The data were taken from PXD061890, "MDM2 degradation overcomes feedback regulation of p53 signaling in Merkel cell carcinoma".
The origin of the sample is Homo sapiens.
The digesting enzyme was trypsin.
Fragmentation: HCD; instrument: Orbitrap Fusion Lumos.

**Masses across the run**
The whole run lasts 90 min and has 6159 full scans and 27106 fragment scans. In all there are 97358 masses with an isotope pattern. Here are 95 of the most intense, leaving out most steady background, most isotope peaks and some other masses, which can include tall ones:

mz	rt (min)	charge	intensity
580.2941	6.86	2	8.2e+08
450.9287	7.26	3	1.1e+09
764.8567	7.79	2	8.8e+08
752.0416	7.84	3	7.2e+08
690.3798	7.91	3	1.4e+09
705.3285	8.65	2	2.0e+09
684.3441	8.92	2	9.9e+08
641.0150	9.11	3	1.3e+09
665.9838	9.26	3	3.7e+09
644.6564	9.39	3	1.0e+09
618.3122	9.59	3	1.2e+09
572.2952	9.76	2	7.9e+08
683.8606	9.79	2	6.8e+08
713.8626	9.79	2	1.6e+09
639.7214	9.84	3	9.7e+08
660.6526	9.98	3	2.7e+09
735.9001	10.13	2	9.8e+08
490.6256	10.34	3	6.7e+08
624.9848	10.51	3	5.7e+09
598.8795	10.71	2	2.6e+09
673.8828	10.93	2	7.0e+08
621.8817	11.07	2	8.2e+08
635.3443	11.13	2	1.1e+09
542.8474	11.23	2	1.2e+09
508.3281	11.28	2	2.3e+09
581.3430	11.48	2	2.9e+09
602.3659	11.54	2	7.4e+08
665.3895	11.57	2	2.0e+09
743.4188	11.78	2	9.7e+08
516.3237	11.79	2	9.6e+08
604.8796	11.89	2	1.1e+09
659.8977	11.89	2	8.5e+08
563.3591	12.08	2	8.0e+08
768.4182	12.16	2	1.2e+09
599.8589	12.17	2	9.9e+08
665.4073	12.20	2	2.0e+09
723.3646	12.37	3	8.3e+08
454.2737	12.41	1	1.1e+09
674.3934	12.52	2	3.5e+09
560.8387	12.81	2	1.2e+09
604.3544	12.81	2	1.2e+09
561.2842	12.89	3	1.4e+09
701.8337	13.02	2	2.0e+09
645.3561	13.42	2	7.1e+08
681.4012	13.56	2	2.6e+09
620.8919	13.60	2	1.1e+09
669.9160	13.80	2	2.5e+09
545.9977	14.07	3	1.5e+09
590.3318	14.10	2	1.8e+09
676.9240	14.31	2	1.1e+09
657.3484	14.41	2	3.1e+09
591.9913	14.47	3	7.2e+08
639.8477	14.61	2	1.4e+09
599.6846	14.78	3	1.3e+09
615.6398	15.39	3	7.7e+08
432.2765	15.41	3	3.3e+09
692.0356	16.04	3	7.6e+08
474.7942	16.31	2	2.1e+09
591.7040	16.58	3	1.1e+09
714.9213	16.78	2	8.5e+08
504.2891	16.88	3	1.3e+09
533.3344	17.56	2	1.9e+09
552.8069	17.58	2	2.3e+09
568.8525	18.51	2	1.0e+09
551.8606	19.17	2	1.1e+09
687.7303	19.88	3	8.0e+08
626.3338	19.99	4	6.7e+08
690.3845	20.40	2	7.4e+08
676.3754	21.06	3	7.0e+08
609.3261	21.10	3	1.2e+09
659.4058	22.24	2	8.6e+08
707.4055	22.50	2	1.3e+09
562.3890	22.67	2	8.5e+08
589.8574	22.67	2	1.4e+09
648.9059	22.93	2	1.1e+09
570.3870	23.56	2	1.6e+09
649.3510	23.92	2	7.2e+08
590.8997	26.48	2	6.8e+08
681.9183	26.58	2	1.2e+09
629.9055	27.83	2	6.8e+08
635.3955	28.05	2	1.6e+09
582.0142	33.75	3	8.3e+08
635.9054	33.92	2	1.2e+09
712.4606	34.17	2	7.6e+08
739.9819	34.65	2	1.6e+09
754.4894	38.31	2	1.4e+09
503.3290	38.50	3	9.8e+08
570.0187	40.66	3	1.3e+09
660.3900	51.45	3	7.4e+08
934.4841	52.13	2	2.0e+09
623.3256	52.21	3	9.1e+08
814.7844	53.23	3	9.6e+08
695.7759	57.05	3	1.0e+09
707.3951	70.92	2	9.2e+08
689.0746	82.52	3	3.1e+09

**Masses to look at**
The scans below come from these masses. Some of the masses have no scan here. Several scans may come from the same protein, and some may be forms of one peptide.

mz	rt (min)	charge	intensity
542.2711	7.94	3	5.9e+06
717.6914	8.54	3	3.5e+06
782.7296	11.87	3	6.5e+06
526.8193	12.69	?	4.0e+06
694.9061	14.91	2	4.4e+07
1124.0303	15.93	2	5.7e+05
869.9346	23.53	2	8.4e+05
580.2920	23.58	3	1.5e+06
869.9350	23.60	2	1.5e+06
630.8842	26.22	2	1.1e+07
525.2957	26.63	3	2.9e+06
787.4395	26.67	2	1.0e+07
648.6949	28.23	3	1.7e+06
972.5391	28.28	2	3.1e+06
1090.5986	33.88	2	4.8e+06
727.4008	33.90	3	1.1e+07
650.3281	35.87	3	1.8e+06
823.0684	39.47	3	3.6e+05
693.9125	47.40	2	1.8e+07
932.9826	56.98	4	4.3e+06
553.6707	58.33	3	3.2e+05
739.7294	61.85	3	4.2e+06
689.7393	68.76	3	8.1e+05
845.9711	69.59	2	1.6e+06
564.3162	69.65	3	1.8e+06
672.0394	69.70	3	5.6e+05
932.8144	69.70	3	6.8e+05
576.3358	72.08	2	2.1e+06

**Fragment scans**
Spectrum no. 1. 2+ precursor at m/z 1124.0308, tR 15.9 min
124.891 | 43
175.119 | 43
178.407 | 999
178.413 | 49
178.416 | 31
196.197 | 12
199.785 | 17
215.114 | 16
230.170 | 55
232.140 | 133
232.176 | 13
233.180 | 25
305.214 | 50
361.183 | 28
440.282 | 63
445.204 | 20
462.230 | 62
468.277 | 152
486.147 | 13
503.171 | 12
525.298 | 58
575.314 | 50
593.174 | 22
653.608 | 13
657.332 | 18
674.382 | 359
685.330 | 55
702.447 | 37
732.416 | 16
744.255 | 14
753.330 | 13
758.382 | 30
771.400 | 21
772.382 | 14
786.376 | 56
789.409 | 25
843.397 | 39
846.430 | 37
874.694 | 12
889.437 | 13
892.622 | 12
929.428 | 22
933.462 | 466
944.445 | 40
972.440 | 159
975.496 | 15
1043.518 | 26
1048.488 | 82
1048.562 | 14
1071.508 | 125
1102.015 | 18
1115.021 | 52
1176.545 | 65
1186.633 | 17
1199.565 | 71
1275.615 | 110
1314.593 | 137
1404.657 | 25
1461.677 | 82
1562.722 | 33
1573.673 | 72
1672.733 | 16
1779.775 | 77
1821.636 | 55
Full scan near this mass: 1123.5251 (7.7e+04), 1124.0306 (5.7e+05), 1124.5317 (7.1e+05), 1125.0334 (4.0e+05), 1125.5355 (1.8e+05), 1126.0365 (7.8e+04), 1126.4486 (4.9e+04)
Annotation: 175.119 = y1, 232.140 = y2, 361.183 = y3, 462.230 = y4, 575.314 = y5, 674.382 = y6, 789.409 = y7, 846.430 = y8, 933.462 = y9, 1048.488 = y10, 1176.545 = y11, 1275.615 = y12, 1404.657 = y13, 1461.677 = y14, 1562.722 = y15, 1779.775 = y17, 468.277 = b1, 525.298 = b2, 685.330 = b3, 786.376 = b4, 843.397 = b5, 972.440 = b6, 1071.508 = b7, 1199.565 = b8, 1314.593 = b9, 1573.673 = b12, 1672.733 = b13, 215.114 = y2-NH3, 445.204 = y4-NH3, 771.400 = y7-H2O, 772.382 = y7-NH3, 440.282 = a1, 657.332 = a3, 758.382 = a4, 944.445 = a6, 1043.518 = a7, 1115.021 = p-H2O++, 305.214 = tag ion
Peptide matches:
1. [+304.2071]-YGC[+57.0215]TGEVQDSGDVITEGR: 0.99

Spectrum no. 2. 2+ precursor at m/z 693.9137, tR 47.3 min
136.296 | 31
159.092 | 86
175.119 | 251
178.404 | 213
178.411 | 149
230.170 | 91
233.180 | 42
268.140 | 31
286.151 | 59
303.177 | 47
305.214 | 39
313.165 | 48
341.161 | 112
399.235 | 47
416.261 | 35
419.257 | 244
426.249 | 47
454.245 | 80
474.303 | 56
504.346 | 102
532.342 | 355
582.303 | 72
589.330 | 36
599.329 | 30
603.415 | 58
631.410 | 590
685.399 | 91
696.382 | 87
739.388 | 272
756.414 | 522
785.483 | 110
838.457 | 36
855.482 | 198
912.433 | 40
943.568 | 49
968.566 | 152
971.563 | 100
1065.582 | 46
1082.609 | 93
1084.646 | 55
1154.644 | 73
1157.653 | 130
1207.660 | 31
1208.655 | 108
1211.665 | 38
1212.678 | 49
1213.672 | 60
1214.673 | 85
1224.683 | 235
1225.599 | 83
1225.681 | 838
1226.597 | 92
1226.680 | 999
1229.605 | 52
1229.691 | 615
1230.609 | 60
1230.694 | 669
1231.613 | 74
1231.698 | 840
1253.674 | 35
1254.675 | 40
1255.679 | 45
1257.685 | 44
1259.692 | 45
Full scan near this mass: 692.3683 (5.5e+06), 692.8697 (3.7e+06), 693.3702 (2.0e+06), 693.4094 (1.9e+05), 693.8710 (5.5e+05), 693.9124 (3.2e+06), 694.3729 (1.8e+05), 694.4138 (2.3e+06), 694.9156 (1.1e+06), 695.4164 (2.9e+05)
Annotation: 175.119 = y1, 303.177 = y2, 416.261 = y3, 756.414 = y6, 855.482 = y7, 968.566 = y8, 419.257 = b1, 532.342 = b2, 631.410 = b3, 785.483 = b5, 971.563 = b6, 1084.646 = b7, 286.151 = y2-NH3, 399.235 = y3-NH3, 739.388 = y6-NH3, 838.457 = y7-NH3, 504.346 = a2, 603.415 = a3, 943.568 = a6, 685.399 = p-NH3++, 341.161 = internal-PGW, 454.245 = internal-PGWL, 582.303 = internal-PGWLQ, 159.092 = immonium W, 305.214 = tag ion
Peptide matches:
1. [+304.2071]-NIVPGWLQR: 0.99

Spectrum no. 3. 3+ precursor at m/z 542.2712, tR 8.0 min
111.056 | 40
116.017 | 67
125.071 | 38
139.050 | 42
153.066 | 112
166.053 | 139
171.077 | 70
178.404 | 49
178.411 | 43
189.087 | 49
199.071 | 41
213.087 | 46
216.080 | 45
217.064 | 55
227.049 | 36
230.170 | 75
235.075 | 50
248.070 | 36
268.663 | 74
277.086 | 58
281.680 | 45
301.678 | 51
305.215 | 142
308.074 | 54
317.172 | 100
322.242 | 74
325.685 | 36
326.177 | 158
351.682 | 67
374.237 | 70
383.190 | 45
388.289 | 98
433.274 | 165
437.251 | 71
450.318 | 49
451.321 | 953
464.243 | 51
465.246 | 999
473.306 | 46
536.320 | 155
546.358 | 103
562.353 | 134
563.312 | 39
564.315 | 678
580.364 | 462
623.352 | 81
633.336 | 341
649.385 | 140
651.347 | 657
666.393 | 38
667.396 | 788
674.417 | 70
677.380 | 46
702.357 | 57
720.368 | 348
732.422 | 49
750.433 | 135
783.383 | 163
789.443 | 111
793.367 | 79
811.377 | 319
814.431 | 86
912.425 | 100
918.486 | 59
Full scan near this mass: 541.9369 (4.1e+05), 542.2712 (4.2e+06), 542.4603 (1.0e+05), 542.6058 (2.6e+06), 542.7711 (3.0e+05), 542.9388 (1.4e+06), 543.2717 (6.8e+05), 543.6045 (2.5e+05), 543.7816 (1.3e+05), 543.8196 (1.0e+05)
Annotation: 451.321 = y1, 580.364 = y2, 667.396 = y3, 814.431 = y4, 465.246 = b1, 564.315 = b2, 651.347 = b3, 811.377 = b4, 562.353 = y2-H2O, 281.680 = y2-H2O++, 649.385 = y3-H2O, 325.685 = y3-NH3++, 750.433 = y4-CH4SO, 633.336 = b3-H2O, 793.367 = b4-H2O, 437.251 = a1, 536.320 = a2, 623.352 = a3, 783.383 = a4, 217.064 = internal-M[+15.9949]S-H2O, 235.075 = internal-M[+15.9949]S, 248.070 = internal-SC[+57.0215], 308.074 = internal-C[+57.0215]M[+15.9949], 305.215 = tag ion
Peptide matches:
1. [+304.2071]-C[+57.0215]VSC[+57.0215]M[+15.9949]SEK[+304.2071]: 0.99

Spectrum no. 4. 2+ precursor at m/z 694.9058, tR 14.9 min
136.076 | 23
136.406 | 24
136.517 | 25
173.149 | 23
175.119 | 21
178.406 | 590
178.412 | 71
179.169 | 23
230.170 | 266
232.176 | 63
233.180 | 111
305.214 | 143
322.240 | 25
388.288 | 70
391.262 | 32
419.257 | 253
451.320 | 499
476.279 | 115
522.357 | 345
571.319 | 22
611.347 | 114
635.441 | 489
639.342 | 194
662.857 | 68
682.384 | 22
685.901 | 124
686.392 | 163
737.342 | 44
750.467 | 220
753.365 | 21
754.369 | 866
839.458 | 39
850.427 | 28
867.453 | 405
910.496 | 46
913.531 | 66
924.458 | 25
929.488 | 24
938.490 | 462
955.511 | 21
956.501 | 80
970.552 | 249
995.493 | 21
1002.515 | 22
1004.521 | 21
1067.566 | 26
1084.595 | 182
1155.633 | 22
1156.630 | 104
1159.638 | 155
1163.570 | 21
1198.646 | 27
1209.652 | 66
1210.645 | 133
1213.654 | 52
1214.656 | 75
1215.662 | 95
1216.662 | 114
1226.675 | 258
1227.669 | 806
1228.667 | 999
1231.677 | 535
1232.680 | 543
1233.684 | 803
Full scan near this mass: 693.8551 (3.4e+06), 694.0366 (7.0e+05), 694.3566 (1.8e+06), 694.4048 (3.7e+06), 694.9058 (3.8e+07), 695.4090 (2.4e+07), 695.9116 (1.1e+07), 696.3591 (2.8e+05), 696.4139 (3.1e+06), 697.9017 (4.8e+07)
Annotation: 451.320 = y1, 522.357 = y2, 635.441 = y3, 750.467 = y4, 913.531 = y5, 970.552 = y6, 419.257 = b1, 476.279 = b2, 639.342 = b3, 754.369 = b4, 867.453 = b5, 938.490 = b6, 737.342 = b4-NH3, 850.427 = b5-NH3, 391.262 = a1, 611.347 = a3, 839.458 = a5, 910.496 = a6, 685.901 = p-H2O++, 686.392 = p-NH3++, 136.076 = immonium Y, 305.214 = tag ion
Peptide matches:
1. [+304.2071]-NGYDLAK[+304.2071]: 0.99

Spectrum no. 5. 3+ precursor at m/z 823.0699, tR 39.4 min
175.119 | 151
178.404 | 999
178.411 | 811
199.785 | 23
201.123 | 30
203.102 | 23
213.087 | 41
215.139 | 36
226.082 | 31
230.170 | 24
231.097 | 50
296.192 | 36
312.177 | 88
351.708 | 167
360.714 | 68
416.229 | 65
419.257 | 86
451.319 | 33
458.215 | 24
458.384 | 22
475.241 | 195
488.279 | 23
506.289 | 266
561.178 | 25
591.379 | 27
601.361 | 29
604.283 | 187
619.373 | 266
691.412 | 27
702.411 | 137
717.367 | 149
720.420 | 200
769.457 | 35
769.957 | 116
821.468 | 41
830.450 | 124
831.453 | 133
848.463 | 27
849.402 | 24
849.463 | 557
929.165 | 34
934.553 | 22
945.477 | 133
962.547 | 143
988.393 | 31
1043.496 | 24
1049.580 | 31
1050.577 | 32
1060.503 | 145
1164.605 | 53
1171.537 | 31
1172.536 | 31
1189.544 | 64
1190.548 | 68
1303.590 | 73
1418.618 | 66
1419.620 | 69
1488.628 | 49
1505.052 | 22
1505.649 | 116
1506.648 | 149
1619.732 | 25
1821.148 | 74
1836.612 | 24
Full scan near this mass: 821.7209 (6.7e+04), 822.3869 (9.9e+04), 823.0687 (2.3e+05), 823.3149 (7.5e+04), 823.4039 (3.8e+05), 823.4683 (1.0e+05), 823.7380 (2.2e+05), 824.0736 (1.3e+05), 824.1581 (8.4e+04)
Annotation: 175.119 = y1, 312.177 = y2, 475.241 = y3, 604.283 = y4, 717.367 = y5, 830.450 = y6, 945.477 = y7, 1060.503 = y8, 1189.544 = y9, 1303.590 = y10, 1418.618 = y11, 1505.649 = y12, 419.257 = b1, 506.289 = b2, 619.373 = b3, 720.420 = b4, 849.463 = b5, 962.547 = b6, 1049.580 = b7, 1164.605 = b8, 458.215 = y3-NH3, 1171.537 = y9-H2O, 1488.628 = y12-NH3, 488.279 = b2-H2O, 601.361 = b3-H2O, 702.411 = b4-H2O, 831.453 = b5-H2O, 1619.732 = b12-H2O, 591.379 = a3, 821.468 = a5, 934.553 = a6, 201.123 = internal-SI, 203.102 = internal-TE-CO, 213.087 = internal-TE-H2O, 215.139 = internal-IT, 231.097 = internal-TE, 1050.577 = b7 13C, 1172.536 = y9-H2O 13C, 1190.548 = y9 13C, 1419.620 = y11 13C, 1506.648 = y12 13C
Peptide matches:
1. [+304.2071]-NSITEISDNEDDLLEYHR: 0.99

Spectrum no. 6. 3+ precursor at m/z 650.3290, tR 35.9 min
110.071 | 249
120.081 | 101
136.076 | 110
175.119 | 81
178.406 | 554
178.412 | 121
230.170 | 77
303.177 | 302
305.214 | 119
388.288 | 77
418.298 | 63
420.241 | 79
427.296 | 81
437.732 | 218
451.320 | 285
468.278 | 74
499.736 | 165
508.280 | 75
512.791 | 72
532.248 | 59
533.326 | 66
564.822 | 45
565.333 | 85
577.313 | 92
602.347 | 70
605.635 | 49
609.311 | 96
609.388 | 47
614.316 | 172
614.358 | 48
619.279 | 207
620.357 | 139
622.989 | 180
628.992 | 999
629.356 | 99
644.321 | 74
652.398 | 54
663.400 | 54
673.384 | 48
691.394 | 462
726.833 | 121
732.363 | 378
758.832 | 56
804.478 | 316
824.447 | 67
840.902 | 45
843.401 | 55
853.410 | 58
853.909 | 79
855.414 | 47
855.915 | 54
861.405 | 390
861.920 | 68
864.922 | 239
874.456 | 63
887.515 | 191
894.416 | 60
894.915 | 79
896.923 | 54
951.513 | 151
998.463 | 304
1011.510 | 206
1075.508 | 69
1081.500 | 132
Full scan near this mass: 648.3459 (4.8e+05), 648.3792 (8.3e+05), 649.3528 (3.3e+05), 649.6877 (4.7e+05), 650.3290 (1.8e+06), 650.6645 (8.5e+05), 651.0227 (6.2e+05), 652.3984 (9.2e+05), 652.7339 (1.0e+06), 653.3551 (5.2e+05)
Annotation: 175.119 = y1, 303.177 = y3, 532.248 = y5, 619.279 = y6, 732.363 = y7, 861.405 = y8, 998.463 = y9, 499.736 = y9++, 420.241 = b1, 533.326 = b2, 620.357 = b3, 691.394 = b4, 804.478 = b5, 951.513 = b6, 609.311 = b8++, 843.401 = y8-H2O, 1081.500 = y10-CH4SO, 602.347 = b3-H2O, 673.384 = b4-H2O, 887.515 = b6-CH4SO, 663.400 = a4, 628.992 = p-CH4SO+++, 644.321 = p-H2O+++, 110.071 = immonium H, 305.214 = tag ion
Peptide matches:
1. [+304.2071]-DLSALM[+15.9949]HELSNDGAR: 0.99

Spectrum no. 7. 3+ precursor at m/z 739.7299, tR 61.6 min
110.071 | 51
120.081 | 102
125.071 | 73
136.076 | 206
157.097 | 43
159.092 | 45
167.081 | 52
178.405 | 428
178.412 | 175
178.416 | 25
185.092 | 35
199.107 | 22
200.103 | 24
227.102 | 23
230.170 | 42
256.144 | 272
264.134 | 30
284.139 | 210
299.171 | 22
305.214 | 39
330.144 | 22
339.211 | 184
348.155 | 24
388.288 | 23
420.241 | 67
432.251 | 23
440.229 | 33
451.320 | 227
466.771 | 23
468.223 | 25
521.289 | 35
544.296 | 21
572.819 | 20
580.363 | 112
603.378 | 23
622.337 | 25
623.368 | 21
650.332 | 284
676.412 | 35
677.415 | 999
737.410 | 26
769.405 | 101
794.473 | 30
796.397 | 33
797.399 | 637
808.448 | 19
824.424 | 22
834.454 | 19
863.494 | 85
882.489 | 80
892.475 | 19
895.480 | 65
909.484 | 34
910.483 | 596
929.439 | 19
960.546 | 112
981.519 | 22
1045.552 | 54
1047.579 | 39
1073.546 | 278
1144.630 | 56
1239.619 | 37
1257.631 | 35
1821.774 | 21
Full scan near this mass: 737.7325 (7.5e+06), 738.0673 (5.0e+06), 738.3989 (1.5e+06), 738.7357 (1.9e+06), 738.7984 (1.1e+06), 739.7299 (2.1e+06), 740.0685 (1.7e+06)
Annotation: 451.320 = y1, 580.363 = y2, 677.415 = y3, 339.211 = y3++, 863.494 = y4, 432.251 = y4++, 960.546 = y5, 1047.579 = y6, 1144.630 = y7, 572.819 = y7++, 420.241 = b1, 521.289 = b2, 650.332 = b3, 797.399 = b4, 910.483 = b5, 1073.546 = b6, 1257.631 = b8, 892.475 = b5-H2O, 1239.619 = b8-H2O, 622.337 = a3, 769.405 = a4, 882.489 = a5, 1045.552 = a6, 157.097 = internal-PS-CO, 167.081 = internal-PS-H2O, 185.092 = internal-PS, 199.107 = internal-PE-CO, 227.102 = internal-PE, 256.144 = internal-PW-CO, 284.139 = internal-PW, 330.144 = internal-YPS-H2O, 348.155 = internal-YPS, 468.223 = internal-PSPW, 120.081 = immonium F, 136.076 = immonium Y, 159.092 = immonium W, 305.214 = tag ion
Peptide matches:
1. [+304.2071]-DTEFIYPSPWPEK[+304.2071]: 0.99

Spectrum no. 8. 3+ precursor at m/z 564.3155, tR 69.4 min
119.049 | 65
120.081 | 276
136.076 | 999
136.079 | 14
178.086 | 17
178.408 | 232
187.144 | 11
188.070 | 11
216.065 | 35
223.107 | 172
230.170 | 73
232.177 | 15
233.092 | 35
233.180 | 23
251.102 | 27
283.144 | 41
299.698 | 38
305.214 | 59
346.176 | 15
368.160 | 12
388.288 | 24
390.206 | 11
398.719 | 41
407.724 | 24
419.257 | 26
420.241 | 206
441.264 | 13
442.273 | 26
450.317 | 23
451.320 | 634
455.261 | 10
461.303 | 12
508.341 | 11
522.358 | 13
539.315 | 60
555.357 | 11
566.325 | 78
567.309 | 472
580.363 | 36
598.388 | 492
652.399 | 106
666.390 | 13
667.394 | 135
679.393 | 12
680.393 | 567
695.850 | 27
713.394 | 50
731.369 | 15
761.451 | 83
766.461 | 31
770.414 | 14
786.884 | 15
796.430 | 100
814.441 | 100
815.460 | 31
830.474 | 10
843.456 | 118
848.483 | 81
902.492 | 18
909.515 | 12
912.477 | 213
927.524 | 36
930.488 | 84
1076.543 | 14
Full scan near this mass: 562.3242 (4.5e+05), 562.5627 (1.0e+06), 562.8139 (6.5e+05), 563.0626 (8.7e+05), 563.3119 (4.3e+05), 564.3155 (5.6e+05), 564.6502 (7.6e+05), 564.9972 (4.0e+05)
Annotation: 451.320 = y1, 598.388 = y2, 299.698 = y2++, 761.451 = y3, 848.483 = y4, 420.241 = b1, 567.309 = b2, 680.393 = b3, 843.456 = b4, 930.488 = b5, 830.474 = y4-H2O, 912.477 = b5-H2O, 539.315 = a2, 652.399 = a3, 815.460 = a4, 902.492 = a5, 223.107 = internal-YS-CO, 233.092 = internal-YS-H2O, 251.102 = internal-YS, 120.081 = immonium F, 136.076 = immonium Y, 305.214 = tag ion
Peptide matches:
1. [+304.2071]-DFLYSYFK[+304.2071]: 0.99
Likely interfering peptide: [+304.2071]-NFFTLVSEK[+304.2071], 3+, precursor 565.00. Ions: 566.325 = b2, 580.363 = y2, 667.394 = y3, 713.394 = b3, 766.461 = y4, 814.441 = b4, 927.524 = b5

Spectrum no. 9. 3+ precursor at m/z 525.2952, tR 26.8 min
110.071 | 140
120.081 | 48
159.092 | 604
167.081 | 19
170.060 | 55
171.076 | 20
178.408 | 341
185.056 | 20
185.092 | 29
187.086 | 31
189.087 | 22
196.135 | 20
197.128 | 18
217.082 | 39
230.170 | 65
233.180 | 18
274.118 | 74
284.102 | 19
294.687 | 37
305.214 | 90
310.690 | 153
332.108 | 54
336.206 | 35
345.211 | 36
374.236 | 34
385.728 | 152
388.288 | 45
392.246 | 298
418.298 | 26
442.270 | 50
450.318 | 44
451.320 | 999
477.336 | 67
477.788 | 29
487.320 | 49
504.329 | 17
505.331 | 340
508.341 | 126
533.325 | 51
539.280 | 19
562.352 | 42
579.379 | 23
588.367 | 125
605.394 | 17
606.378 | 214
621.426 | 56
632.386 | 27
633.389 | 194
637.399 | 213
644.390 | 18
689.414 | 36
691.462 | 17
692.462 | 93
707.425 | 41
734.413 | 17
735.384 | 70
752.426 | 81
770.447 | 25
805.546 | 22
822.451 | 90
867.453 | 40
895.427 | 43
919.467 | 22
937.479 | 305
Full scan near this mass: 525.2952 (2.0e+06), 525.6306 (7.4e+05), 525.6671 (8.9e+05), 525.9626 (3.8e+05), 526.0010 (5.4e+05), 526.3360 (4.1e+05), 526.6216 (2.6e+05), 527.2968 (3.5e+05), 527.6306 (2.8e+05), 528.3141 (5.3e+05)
Annotation: 451.320 = y1, 637.399 = y2, 752.426 = y3, 867.453 = y4, 392.246 = b1, 505.331 = b2, 606.378 = b3, 707.425 = b4, 822.451 = b5, 937.479 = b6, 310.690 = y2-NH3++, 734.413 = y3-H2O, 487.320 = b2-H2O, 588.367 = b3-H2O, 689.414 = b4-H2O, 919.467 = b6-H2O, 477.336 = a2, 189.087 = internal-TD-CO, 217.082 = internal-TD, 332.108 = internal-TDD, 159.092 = immonium W, 305.214 = tag ion
Peptide matches:
1. [+304.2071]-SITTDDWK[+304.2071]: 0.99
Likely interfering peptide: [+304.2071]-SIQHLALGK[+304.2071], 3+, precursor 525.67. Ions: 508.341 = y2, 621.426 = y3, 633.389 = b3, 692.462 = y4, 770.447 = b4, 805.546 = y5

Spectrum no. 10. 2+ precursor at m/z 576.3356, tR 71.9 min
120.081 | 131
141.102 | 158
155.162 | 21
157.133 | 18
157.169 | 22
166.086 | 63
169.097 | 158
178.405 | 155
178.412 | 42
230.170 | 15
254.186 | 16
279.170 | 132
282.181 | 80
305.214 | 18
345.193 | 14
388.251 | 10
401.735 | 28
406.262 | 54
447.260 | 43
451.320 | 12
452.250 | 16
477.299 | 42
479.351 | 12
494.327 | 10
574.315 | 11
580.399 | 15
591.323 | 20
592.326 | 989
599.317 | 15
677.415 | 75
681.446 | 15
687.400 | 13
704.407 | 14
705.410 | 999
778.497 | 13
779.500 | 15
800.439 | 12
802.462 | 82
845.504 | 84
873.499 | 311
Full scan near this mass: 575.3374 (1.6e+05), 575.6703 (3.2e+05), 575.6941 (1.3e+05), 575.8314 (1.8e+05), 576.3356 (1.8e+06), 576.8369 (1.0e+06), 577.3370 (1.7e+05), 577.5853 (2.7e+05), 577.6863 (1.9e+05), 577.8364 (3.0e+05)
Annotation: 166.086 = y1, 279.170 = y2, 447.260 = y4, 406.262 = b1, 477.299 = b2, 592.326 = b3, 705.410 = b4, 802.462 = b5, 873.499 = b6, 574.315 = b3-H2O, 687.400 = b4-H2O, 677.415 = a4, 845.504 = a6, 141.102 = internal-PA-CO, 169.097 = internal-PA, 282.181 = internal-IPA, 120.081 = immonium F, 305.214 = tag ion
Peptide matches:
1. [+304.2071]-TADIPALF: 0.99

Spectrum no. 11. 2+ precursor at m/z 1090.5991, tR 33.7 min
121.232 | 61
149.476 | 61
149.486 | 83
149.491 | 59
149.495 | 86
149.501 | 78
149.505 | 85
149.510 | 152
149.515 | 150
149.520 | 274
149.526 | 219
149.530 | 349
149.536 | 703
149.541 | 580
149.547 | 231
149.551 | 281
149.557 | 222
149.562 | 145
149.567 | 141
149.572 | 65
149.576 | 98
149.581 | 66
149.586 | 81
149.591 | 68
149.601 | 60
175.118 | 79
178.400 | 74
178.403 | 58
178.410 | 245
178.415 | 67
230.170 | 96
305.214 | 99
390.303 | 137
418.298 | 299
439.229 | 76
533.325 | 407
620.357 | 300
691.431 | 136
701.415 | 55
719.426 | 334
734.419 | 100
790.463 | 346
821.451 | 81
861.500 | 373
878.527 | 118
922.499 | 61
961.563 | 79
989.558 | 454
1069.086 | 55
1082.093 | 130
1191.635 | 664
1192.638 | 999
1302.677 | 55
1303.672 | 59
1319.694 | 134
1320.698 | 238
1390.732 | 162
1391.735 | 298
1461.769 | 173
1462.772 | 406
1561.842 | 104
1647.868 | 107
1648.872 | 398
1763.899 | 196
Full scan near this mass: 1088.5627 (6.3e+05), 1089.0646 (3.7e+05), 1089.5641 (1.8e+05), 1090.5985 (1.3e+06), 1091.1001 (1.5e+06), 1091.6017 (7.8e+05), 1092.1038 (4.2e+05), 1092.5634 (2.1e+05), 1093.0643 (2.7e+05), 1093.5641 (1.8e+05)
Annotation: 175.118 = y1, 439.229 = y3, 734.419 = y6, 821.451 = y7, 922.499 = y8, 1191.635 = y11, 1319.694 = y12, 1390.732 = y13, 1461.769 = y14, 1647.868 = y16, 418.298 = b1, 533.325 = b2, 620.357 = b3, 719.426 = b4, 790.463 = b5, 861.500 = b6, 989.558 = b7, 1302.677 = y12-NH3, 701.415 = b4-H2O, 390.303 = a1, 691.431 = a4, 961.563 = a7, 1082.093 = p-NH3++, 305.214 = tag ion, 1303.672 = y12-NH3 13C
Peptide matches:
1. [+304.2071]-IDSVAAQPTATSPVVYTR: 0.99

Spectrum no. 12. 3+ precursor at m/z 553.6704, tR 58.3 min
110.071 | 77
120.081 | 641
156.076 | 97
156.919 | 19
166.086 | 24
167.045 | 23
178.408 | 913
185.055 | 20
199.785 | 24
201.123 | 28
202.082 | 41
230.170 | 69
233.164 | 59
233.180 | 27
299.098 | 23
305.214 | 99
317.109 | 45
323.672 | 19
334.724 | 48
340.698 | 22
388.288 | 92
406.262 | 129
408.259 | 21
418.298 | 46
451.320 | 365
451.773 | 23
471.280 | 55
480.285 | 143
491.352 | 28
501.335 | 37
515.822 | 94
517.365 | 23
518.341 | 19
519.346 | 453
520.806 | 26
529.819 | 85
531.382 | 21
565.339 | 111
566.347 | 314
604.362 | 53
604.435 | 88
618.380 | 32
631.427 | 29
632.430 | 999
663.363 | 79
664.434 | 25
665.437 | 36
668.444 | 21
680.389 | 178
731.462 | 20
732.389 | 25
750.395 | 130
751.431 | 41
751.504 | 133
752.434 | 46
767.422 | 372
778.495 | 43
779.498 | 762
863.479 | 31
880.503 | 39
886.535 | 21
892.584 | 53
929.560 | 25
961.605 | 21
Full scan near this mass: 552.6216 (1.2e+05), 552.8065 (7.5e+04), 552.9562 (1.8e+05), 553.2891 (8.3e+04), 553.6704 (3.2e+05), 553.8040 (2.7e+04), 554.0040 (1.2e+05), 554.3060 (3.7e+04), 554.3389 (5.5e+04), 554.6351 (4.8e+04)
Annotation: 451.320 = y1, 566.347 = y2, 680.389 = y3, 340.698 = y3++, 767.422 = y4, 880.503 = y5, 406.262 = b1, 519.346 = b2, 632.430 = b3, 779.498 = b4, 892.584 = b5, 663.363 = y3-NH3, 750.395 = y4-NH3, 863.479 = y5-NH3, 501.335 = b2-H2O, 961.605 = b6-H2O, 491.352 = a2, 604.435 = a3, 751.504 = a4, 201.123 = internal-IS, 202.082 = internal-SN, 299.098 = internal-SND-H2O, 317.109 = internal-SND, 120.081 = immonium F, 305.214 = tag ion
Peptide matches:
1. [+304.2071]-TLLFISNDK[+304.2071]: 0.99

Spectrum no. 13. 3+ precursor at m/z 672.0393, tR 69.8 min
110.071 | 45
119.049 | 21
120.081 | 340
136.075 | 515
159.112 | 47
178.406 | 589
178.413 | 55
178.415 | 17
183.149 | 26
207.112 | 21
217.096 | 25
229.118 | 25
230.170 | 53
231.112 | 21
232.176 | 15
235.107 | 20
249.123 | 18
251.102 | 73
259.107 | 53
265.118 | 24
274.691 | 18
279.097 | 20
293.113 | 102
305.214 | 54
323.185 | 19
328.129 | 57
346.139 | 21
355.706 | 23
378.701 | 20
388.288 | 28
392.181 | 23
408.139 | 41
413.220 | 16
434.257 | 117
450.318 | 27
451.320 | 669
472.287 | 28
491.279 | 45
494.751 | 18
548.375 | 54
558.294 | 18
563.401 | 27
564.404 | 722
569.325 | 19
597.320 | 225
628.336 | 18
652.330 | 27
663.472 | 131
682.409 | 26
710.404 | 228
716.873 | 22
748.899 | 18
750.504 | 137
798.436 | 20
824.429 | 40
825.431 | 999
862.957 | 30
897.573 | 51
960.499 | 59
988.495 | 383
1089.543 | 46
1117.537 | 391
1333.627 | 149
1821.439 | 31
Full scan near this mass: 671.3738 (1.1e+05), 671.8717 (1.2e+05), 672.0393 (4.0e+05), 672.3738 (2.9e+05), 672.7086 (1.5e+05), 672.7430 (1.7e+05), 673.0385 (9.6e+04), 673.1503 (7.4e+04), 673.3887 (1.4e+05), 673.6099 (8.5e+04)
Annotation: 451.320 = y1, 564.404 = y2, 663.472 = y3, 750.504 = y4, 897.573 = y5, 434.257 = b1, 597.320 = b2, 710.404 = b3, 825.431 = b4, 988.495 = b5, 1117.537 = b6, 1333.627 = b8-H2O, 569.325 = a2, 682.409 = a3, 960.499 = a5, 1089.543 = a6, 207.112 = internal-FS-CO, 217.096 = internal-FS-H2O, 229.118 = internal-ID, 235.107 = internal-FS, 251.102 = internal-DY-CO, 265.118 = internal-YE-CO, 279.097 = internal-DY, 293.113 = internal-YE, 392.181 = internal-YID, 408.139 = internal-DYE, 120.081 = immonium F, 136.075 = immonium Y, 305.214 = tag ion
Peptide matches:
1. [+304.2071]-EYIDYEFSVLK[+304.2071]: 0.99

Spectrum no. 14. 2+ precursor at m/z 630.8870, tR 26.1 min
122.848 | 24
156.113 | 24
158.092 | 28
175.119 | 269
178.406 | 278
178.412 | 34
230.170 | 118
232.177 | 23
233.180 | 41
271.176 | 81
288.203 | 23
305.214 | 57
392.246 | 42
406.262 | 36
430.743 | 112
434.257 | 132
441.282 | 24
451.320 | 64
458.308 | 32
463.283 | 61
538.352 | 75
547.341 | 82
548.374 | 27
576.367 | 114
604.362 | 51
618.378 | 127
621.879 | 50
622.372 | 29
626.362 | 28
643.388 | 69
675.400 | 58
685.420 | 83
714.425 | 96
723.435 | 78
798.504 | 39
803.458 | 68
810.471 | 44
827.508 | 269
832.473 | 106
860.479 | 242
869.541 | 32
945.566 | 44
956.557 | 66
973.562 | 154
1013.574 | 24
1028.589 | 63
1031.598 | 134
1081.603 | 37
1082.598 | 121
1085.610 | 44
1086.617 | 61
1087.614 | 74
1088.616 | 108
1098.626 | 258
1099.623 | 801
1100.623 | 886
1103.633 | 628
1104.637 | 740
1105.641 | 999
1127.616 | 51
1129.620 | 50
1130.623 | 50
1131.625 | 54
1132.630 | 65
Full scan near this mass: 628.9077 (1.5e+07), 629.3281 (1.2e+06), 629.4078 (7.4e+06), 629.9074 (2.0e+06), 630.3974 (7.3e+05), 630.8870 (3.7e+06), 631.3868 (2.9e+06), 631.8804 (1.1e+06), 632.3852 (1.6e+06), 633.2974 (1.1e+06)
Annotation: 175.119 = y1, 288.203 = y2, 458.308 = y4, 643.388 = y6, 714.425 = y7, 827.508 = y8, 434.257 = b1, 547.341 = b2, 618.378 = b3, 675.400 = b4, 803.458 = b5, 860.479 = b6, 973.562 = b7, 158.092 = y1-NH3, 271.176 = y2-NH3, 441.282 = y4-NH3, 626.362 = y6-NH3, 406.262 = a1, 945.566 = a7, 621.879 = p-H2O++, 622.372 = p-NH3++, 305.214 = tag ion
Peptide matches:
1. [+304.2071]-ELAGQGLLR: 0.99

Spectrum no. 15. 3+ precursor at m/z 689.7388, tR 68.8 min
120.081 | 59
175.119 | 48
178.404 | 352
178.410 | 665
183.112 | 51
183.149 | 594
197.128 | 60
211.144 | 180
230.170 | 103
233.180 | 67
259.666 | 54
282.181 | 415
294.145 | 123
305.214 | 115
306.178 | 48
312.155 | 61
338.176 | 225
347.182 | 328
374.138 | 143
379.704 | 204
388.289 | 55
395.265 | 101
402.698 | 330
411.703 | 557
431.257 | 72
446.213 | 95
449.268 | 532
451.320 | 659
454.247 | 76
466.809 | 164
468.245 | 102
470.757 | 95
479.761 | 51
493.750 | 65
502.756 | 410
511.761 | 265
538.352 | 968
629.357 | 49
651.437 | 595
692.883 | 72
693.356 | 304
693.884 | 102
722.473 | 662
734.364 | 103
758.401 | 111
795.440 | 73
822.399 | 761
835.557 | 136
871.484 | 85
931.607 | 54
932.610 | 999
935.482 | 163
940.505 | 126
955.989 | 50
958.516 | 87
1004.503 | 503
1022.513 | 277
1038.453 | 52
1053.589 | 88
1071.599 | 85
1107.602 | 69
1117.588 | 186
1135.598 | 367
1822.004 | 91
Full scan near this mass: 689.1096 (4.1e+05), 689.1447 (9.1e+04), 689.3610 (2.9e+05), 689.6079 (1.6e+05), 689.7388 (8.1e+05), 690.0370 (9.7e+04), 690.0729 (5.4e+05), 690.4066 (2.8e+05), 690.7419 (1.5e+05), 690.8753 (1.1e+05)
Annotation: 451.320 = y1, 538.352 = y2, 651.437 = y3, 722.473 = y4, 835.557 = y5, 932.610 = y6, 466.809 = y6++, 449.268 = b2, 693.356 = b4, 822.399 = b5, 935.482 = b6, 1022.513 = b7, 1135.598 = b8, 431.257 = b2-H2O, 629.357 = b4-CH4SO, 758.401 = b5-CH4SO, 871.484 = b6-CH4SO, 958.516 = b7-CH4SO, 1004.503 = b7-H2O, 1071.599 = b8-CH4SO, 1117.588 = b8-H2O, 1107.602 = a8, 183.149 = internal-LP-CO, 211.144 = internal-LP, 282.181 = internal-PIA, 374.138 = internal-PM[+15.9949]E, 395.265 = internal-LPIA, 305.214 = tag ion
Peptide matches:
1. [+304.2071]-GSPM[+15.9949]EISLPIALSK[+304.2071]: 0.99

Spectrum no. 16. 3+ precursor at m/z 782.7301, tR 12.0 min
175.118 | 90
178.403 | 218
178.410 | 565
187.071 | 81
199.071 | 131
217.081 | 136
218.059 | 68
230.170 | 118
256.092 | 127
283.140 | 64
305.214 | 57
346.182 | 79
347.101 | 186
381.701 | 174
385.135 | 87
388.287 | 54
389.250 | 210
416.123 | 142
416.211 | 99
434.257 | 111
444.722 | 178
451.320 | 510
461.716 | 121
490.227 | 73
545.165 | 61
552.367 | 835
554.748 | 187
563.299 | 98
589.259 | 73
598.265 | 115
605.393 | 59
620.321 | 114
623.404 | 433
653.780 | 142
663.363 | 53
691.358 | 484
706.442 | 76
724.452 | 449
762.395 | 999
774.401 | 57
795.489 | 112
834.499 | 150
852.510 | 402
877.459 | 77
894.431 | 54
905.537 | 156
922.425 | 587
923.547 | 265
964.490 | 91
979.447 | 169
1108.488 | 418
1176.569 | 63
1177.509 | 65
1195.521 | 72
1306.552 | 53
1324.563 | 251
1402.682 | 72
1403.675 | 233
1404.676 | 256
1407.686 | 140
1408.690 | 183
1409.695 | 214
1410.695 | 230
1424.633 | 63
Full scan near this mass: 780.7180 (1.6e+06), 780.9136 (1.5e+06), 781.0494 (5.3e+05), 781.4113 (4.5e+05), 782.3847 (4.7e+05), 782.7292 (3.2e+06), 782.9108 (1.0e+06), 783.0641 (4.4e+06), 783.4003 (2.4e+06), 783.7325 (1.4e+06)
Annotation: 451.320 = y1, 552.367 = y2, 623.404 = y3, 724.452 = y4, 795.489 = y5, 852.510 = y6, 923.547 = y7, 434.257 = b1, 563.299 = b2, 620.321 = b3, 691.358 = b4, 762.395 = b5, 922.425 = b6, 979.447 = b7, 1108.488 = b8, 1195.521 = b9, 1324.563 = b10, 605.393 = y3-H2O, 706.442 = y4-H2O, 834.499 = y6-H2O, 905.537 = y7-H2O, 1177.509 = b9-H2O, 1306.552 = b10-H2O, 663.363 = a4, 894.431 = a6, 187.071 = internal-EG, 199.071 = internal-ES-H2O, 217.081 = internal-ES, 218.059 = internal-C[+57.0215]G, 347.101 = internal-C[+57.0215]GE, 305.214 = tag ion
Peptide matches:
1. [+304.2071]-EEGAAC[+57.0215]GESEVAGATATK[+304.2071]: 0.99

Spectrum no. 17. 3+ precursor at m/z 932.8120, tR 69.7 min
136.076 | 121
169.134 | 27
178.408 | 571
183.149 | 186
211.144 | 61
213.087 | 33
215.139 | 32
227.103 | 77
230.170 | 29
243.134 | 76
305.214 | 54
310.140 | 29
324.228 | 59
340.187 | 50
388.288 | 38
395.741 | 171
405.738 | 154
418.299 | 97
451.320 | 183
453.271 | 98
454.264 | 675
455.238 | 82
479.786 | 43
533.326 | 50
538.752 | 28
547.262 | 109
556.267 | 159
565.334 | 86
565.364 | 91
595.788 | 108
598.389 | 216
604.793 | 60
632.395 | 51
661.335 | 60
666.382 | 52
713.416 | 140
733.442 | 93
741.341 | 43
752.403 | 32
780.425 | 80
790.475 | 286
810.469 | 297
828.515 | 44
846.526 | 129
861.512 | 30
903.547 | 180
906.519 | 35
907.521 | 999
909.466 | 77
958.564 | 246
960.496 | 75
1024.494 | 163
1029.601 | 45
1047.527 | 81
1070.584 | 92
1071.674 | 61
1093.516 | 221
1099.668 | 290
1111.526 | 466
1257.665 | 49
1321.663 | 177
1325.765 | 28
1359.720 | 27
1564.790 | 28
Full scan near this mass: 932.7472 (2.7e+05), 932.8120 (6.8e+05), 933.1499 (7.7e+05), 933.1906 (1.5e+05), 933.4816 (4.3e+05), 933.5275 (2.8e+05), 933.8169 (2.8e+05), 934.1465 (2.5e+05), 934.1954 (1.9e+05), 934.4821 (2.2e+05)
Annotation: 451.320 = y1, 598.389 = y2, 713.416 = y3, 810.469 = y4, 405.738 = y4++, 907.521 = y5, 454.264 = y5++, 1070.584 = y6, 418.299 = b1, 565.334 = b2, 666.382 = b3, 780.425 = b4, 909.466 = b5, 1024.494 = b6, 1111.526 = b7, 1321.663 = b9, 960.496 = b6-CH4SO, 1047.527 = b7-CH4SO, 1093.516 = b7-H2O, 1257.665 = b9-CH4SO, 183.149 = internal-PI-CO, 211.144 = internal-PI, 213.087 = internal-PD, 215.139 = internal-IE-CO, 243.134 = internal-IE, 310.140 = internal-PPD, 324.228 = internal-PII, 453.271 = internal-PIIE, 136.076 = immonium Y, 305.214 = tag ion
Peptide matches:
1. [+304.2071]-LM[+15.9949]TNEDSPIIEYYPPDFK[+304.2071]: 0.99

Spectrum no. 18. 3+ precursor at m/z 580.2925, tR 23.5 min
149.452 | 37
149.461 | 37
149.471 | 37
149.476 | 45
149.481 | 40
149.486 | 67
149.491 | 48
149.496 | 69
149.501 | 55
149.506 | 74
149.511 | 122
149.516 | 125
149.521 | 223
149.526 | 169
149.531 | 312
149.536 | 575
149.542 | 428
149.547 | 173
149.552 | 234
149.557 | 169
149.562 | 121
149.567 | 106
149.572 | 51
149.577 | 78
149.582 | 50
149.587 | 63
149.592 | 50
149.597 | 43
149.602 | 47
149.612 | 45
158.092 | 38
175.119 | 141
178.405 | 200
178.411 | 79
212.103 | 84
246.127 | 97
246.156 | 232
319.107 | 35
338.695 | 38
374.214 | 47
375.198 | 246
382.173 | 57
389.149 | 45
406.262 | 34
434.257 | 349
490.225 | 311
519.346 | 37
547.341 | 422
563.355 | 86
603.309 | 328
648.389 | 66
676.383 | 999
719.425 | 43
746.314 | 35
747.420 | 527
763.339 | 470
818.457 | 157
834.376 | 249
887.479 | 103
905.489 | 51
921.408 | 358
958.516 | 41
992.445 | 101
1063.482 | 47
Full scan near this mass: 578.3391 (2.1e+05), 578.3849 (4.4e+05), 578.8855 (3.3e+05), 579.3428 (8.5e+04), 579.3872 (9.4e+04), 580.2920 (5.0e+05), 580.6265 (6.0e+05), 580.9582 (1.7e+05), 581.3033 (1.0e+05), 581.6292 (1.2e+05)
Annotation: 175.119 = y1, 246.156 = y2, 375.198 = y3, 490.225 = y4, 603.309 = y5, 763.339 = y6, 382.173 = y6++, 834.376 = y7, 921.408 = y8, 992.445 = y9, 1063.482 = y10, 434.257 = b1, 547.341 = b2, 676.383 = b3, 747.420 = b4, 818.457 = b5, 905.489 = b6, 158.092 = y1-NH3, 746.314 = y6-NH3, 887.479 = b6-H2O, 958.516 = b7-H2O, 406.262 = a1, 519.346 = a2, 648.389 = a3, 719.425 = a4, 319.107 = internal-SAC[+57.0215], 389.149 = internal-C[+57.0215]LD
Peptide matches:
1. [+304.2071]-ELEAASAC[+57.0215]LDEAR: 0.99

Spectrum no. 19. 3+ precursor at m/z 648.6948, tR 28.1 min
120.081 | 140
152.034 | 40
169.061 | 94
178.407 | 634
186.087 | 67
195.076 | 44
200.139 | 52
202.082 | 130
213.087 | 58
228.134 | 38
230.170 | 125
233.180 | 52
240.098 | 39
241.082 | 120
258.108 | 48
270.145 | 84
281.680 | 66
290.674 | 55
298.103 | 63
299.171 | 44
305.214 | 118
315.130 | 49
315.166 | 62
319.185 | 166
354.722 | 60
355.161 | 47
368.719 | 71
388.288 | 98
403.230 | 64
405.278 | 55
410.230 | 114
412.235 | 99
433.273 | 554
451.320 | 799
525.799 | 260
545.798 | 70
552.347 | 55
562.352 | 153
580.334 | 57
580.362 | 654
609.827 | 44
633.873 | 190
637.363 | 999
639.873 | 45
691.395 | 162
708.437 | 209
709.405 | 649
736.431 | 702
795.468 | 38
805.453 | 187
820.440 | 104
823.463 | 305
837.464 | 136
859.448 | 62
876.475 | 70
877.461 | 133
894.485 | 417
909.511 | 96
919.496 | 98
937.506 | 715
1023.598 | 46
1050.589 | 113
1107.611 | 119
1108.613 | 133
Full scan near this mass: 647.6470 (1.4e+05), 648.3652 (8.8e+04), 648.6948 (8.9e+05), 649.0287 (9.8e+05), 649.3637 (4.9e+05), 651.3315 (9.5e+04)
Annotation: 451.320 = y1, 580.362 = y2, 709.405 = y3, 837.464 = y4, 894.485 = y5, 433.273 = b1, 637.363 = b3, 736.431 = b4, 823.463 = b5, 937.506 = b6, 1050.589 = b7, 1107.611 = b8, 562.352 = y2-H2O, 281.680 = y2-H2O++, 691.395 = y3-H2O, 820.440 = y4-NH3, 410.230 = y4-H2O++, 876.475 = y5-H2O, 877.461 = y5-NH3, 805.453 = b5-H2O, 919.496 = b6-H2O, 405.278 = a1, 552.347 = a2, 708.437 = a4, 795.468 = a5, 909.511 = a6, 186.087 = internal-GQ, 200.139 = internal-NL-CO, 202.082 = internal-SN, 228.134 = internal-NL, 240.098 = internal-QE-H2O, 258.108 = internal-QE, 299.171 = internal-LGQ, 315.130 = internal-GQE, 315.166 = internal-SNL, 120.081 = immonium F, 305.214 = tag ion, 1108.613 = b8 13C
Peptide matches:
1. [+304.2071]-QFGVSNLGQEEK[+304.2071]: 0.99

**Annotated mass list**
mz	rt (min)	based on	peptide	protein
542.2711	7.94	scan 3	[+304.2071]-C[+57.0215]VSC[+57.0215]M[+15.9949]SEK[+304.2071]	NUP153
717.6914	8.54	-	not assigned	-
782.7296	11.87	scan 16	[+304.2071]-EEGAAC[+57.0215]GESEVAGATATK[+304.2071]	ANKRD24
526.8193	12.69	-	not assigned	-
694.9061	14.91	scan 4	[+304.2071]-NGYDLAK[+304.2071]	MTA2
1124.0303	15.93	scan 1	[+304.2071]-YGC[+57.0215]TGEVQDSGDVITEGR	XRN1
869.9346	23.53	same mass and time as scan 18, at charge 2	[+304.2071]-ELEAASAC[+57.0215]LDEAR	ANKRD24
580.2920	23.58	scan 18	[+304.2071]-ELEAASAC[+57.0215]LDEAR	ANKRD24
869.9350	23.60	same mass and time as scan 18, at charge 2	[+304.2071]-ELEAASAC[+57.0215]LDEAR	ANKRD24
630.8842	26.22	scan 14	[+304.2071]-ELAGQGLLR	PHLDB1
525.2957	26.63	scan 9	[+304.2071]-SITTDDWK[+304.2071]	LTA4H
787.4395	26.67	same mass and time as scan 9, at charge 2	[+304.2071]-SITTDDWK[+304.2071]	LTA4H
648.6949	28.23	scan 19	[+304.2071]-QFGVSNLGQEEK[+304.2071]	NUP153
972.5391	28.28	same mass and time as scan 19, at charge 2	[+304.2071]-QFGVSNLGQEEK[+304.2071]	NUP153
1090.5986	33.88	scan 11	[+304.2071]-IDSVAAQPTATSPVVYTR	NUP153
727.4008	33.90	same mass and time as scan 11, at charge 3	[+304.2071]-IDSVAAQPTATSPVVYTR	NUP153
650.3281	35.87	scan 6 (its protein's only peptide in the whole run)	[+304.2071]-DLSALM[+15.9949]HELSNDGAR	BTBD10 (rests on one peptide)
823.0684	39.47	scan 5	[+304.2071]-NSITEISDNEDDLLEYHR	PHLDB1
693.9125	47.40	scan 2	[+304.2071]-NIVPGWLQR	NUP153
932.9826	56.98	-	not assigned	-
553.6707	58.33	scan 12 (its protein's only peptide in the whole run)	[+304.2071]-TLLFISNDK[+304.2071]	ESCO1 (rests on one peptide)
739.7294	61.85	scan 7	[+304.2071]-DTEFIYPSPWPEK[+304.2071]	XRN1
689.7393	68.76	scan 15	[+304.2071]-GSPM[+15.9949]EISLPIALSK[+304.2071]	LTA4H
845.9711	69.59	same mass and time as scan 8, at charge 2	[+304.2071]-DFLYSYFK[+304.2071]	LTA4H
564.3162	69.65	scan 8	[+304.2071]-DFLYSYFK[+304.2071]	LTA4H
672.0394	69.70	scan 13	[+304.2071]-EYIDYEFSVLK[+304.2071]	XRN1
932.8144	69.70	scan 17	[+304.2071]-LM[+15.9949]TNEDSPIIEYYPPDFK[+304.2071]	XRN1
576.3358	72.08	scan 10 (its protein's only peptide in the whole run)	[+304.2071]-TADIPALF	PRADC1 (rests on one peptide)

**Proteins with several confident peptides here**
- Scans 1, 7, 13 and 17: 4 peptides of 5'-3' exoribonuclease 1 (XRN1, Q8IZH2). These scans cover residues 256-266, 533-550, 606-618 and 867-884 of its 1706 residues.
- Scans 2, 3, 11 and 19: 4 peptides of Nuclear pore complex protein Nup153 (NUP153, P49790). These scans cover residues 49-57, 622-639, 813-820 and 999-1010 of its 1475 residues.
- Scans 5 and 14: 2 peptides of Pleckstrin homology-like domain family B member 1 (PHLDB1, Q86UU1). These scans cover residues 577-594 and 824-832 of its 1377 residues.
- Scans 8, 9 and 15: 3 peptides of Leukotriene A-4 hydrolase (LTA4H, P09960). These scans cover residues 84-97 and 419-434 of its 611 residues.
- Scans 16 and 18: 2 peptides of Ankyrin repeat domain-containing protein 24 (ANKRD24, Q8TF21). These scans cover residues 521-538 and 807-819 of its 1146 residues.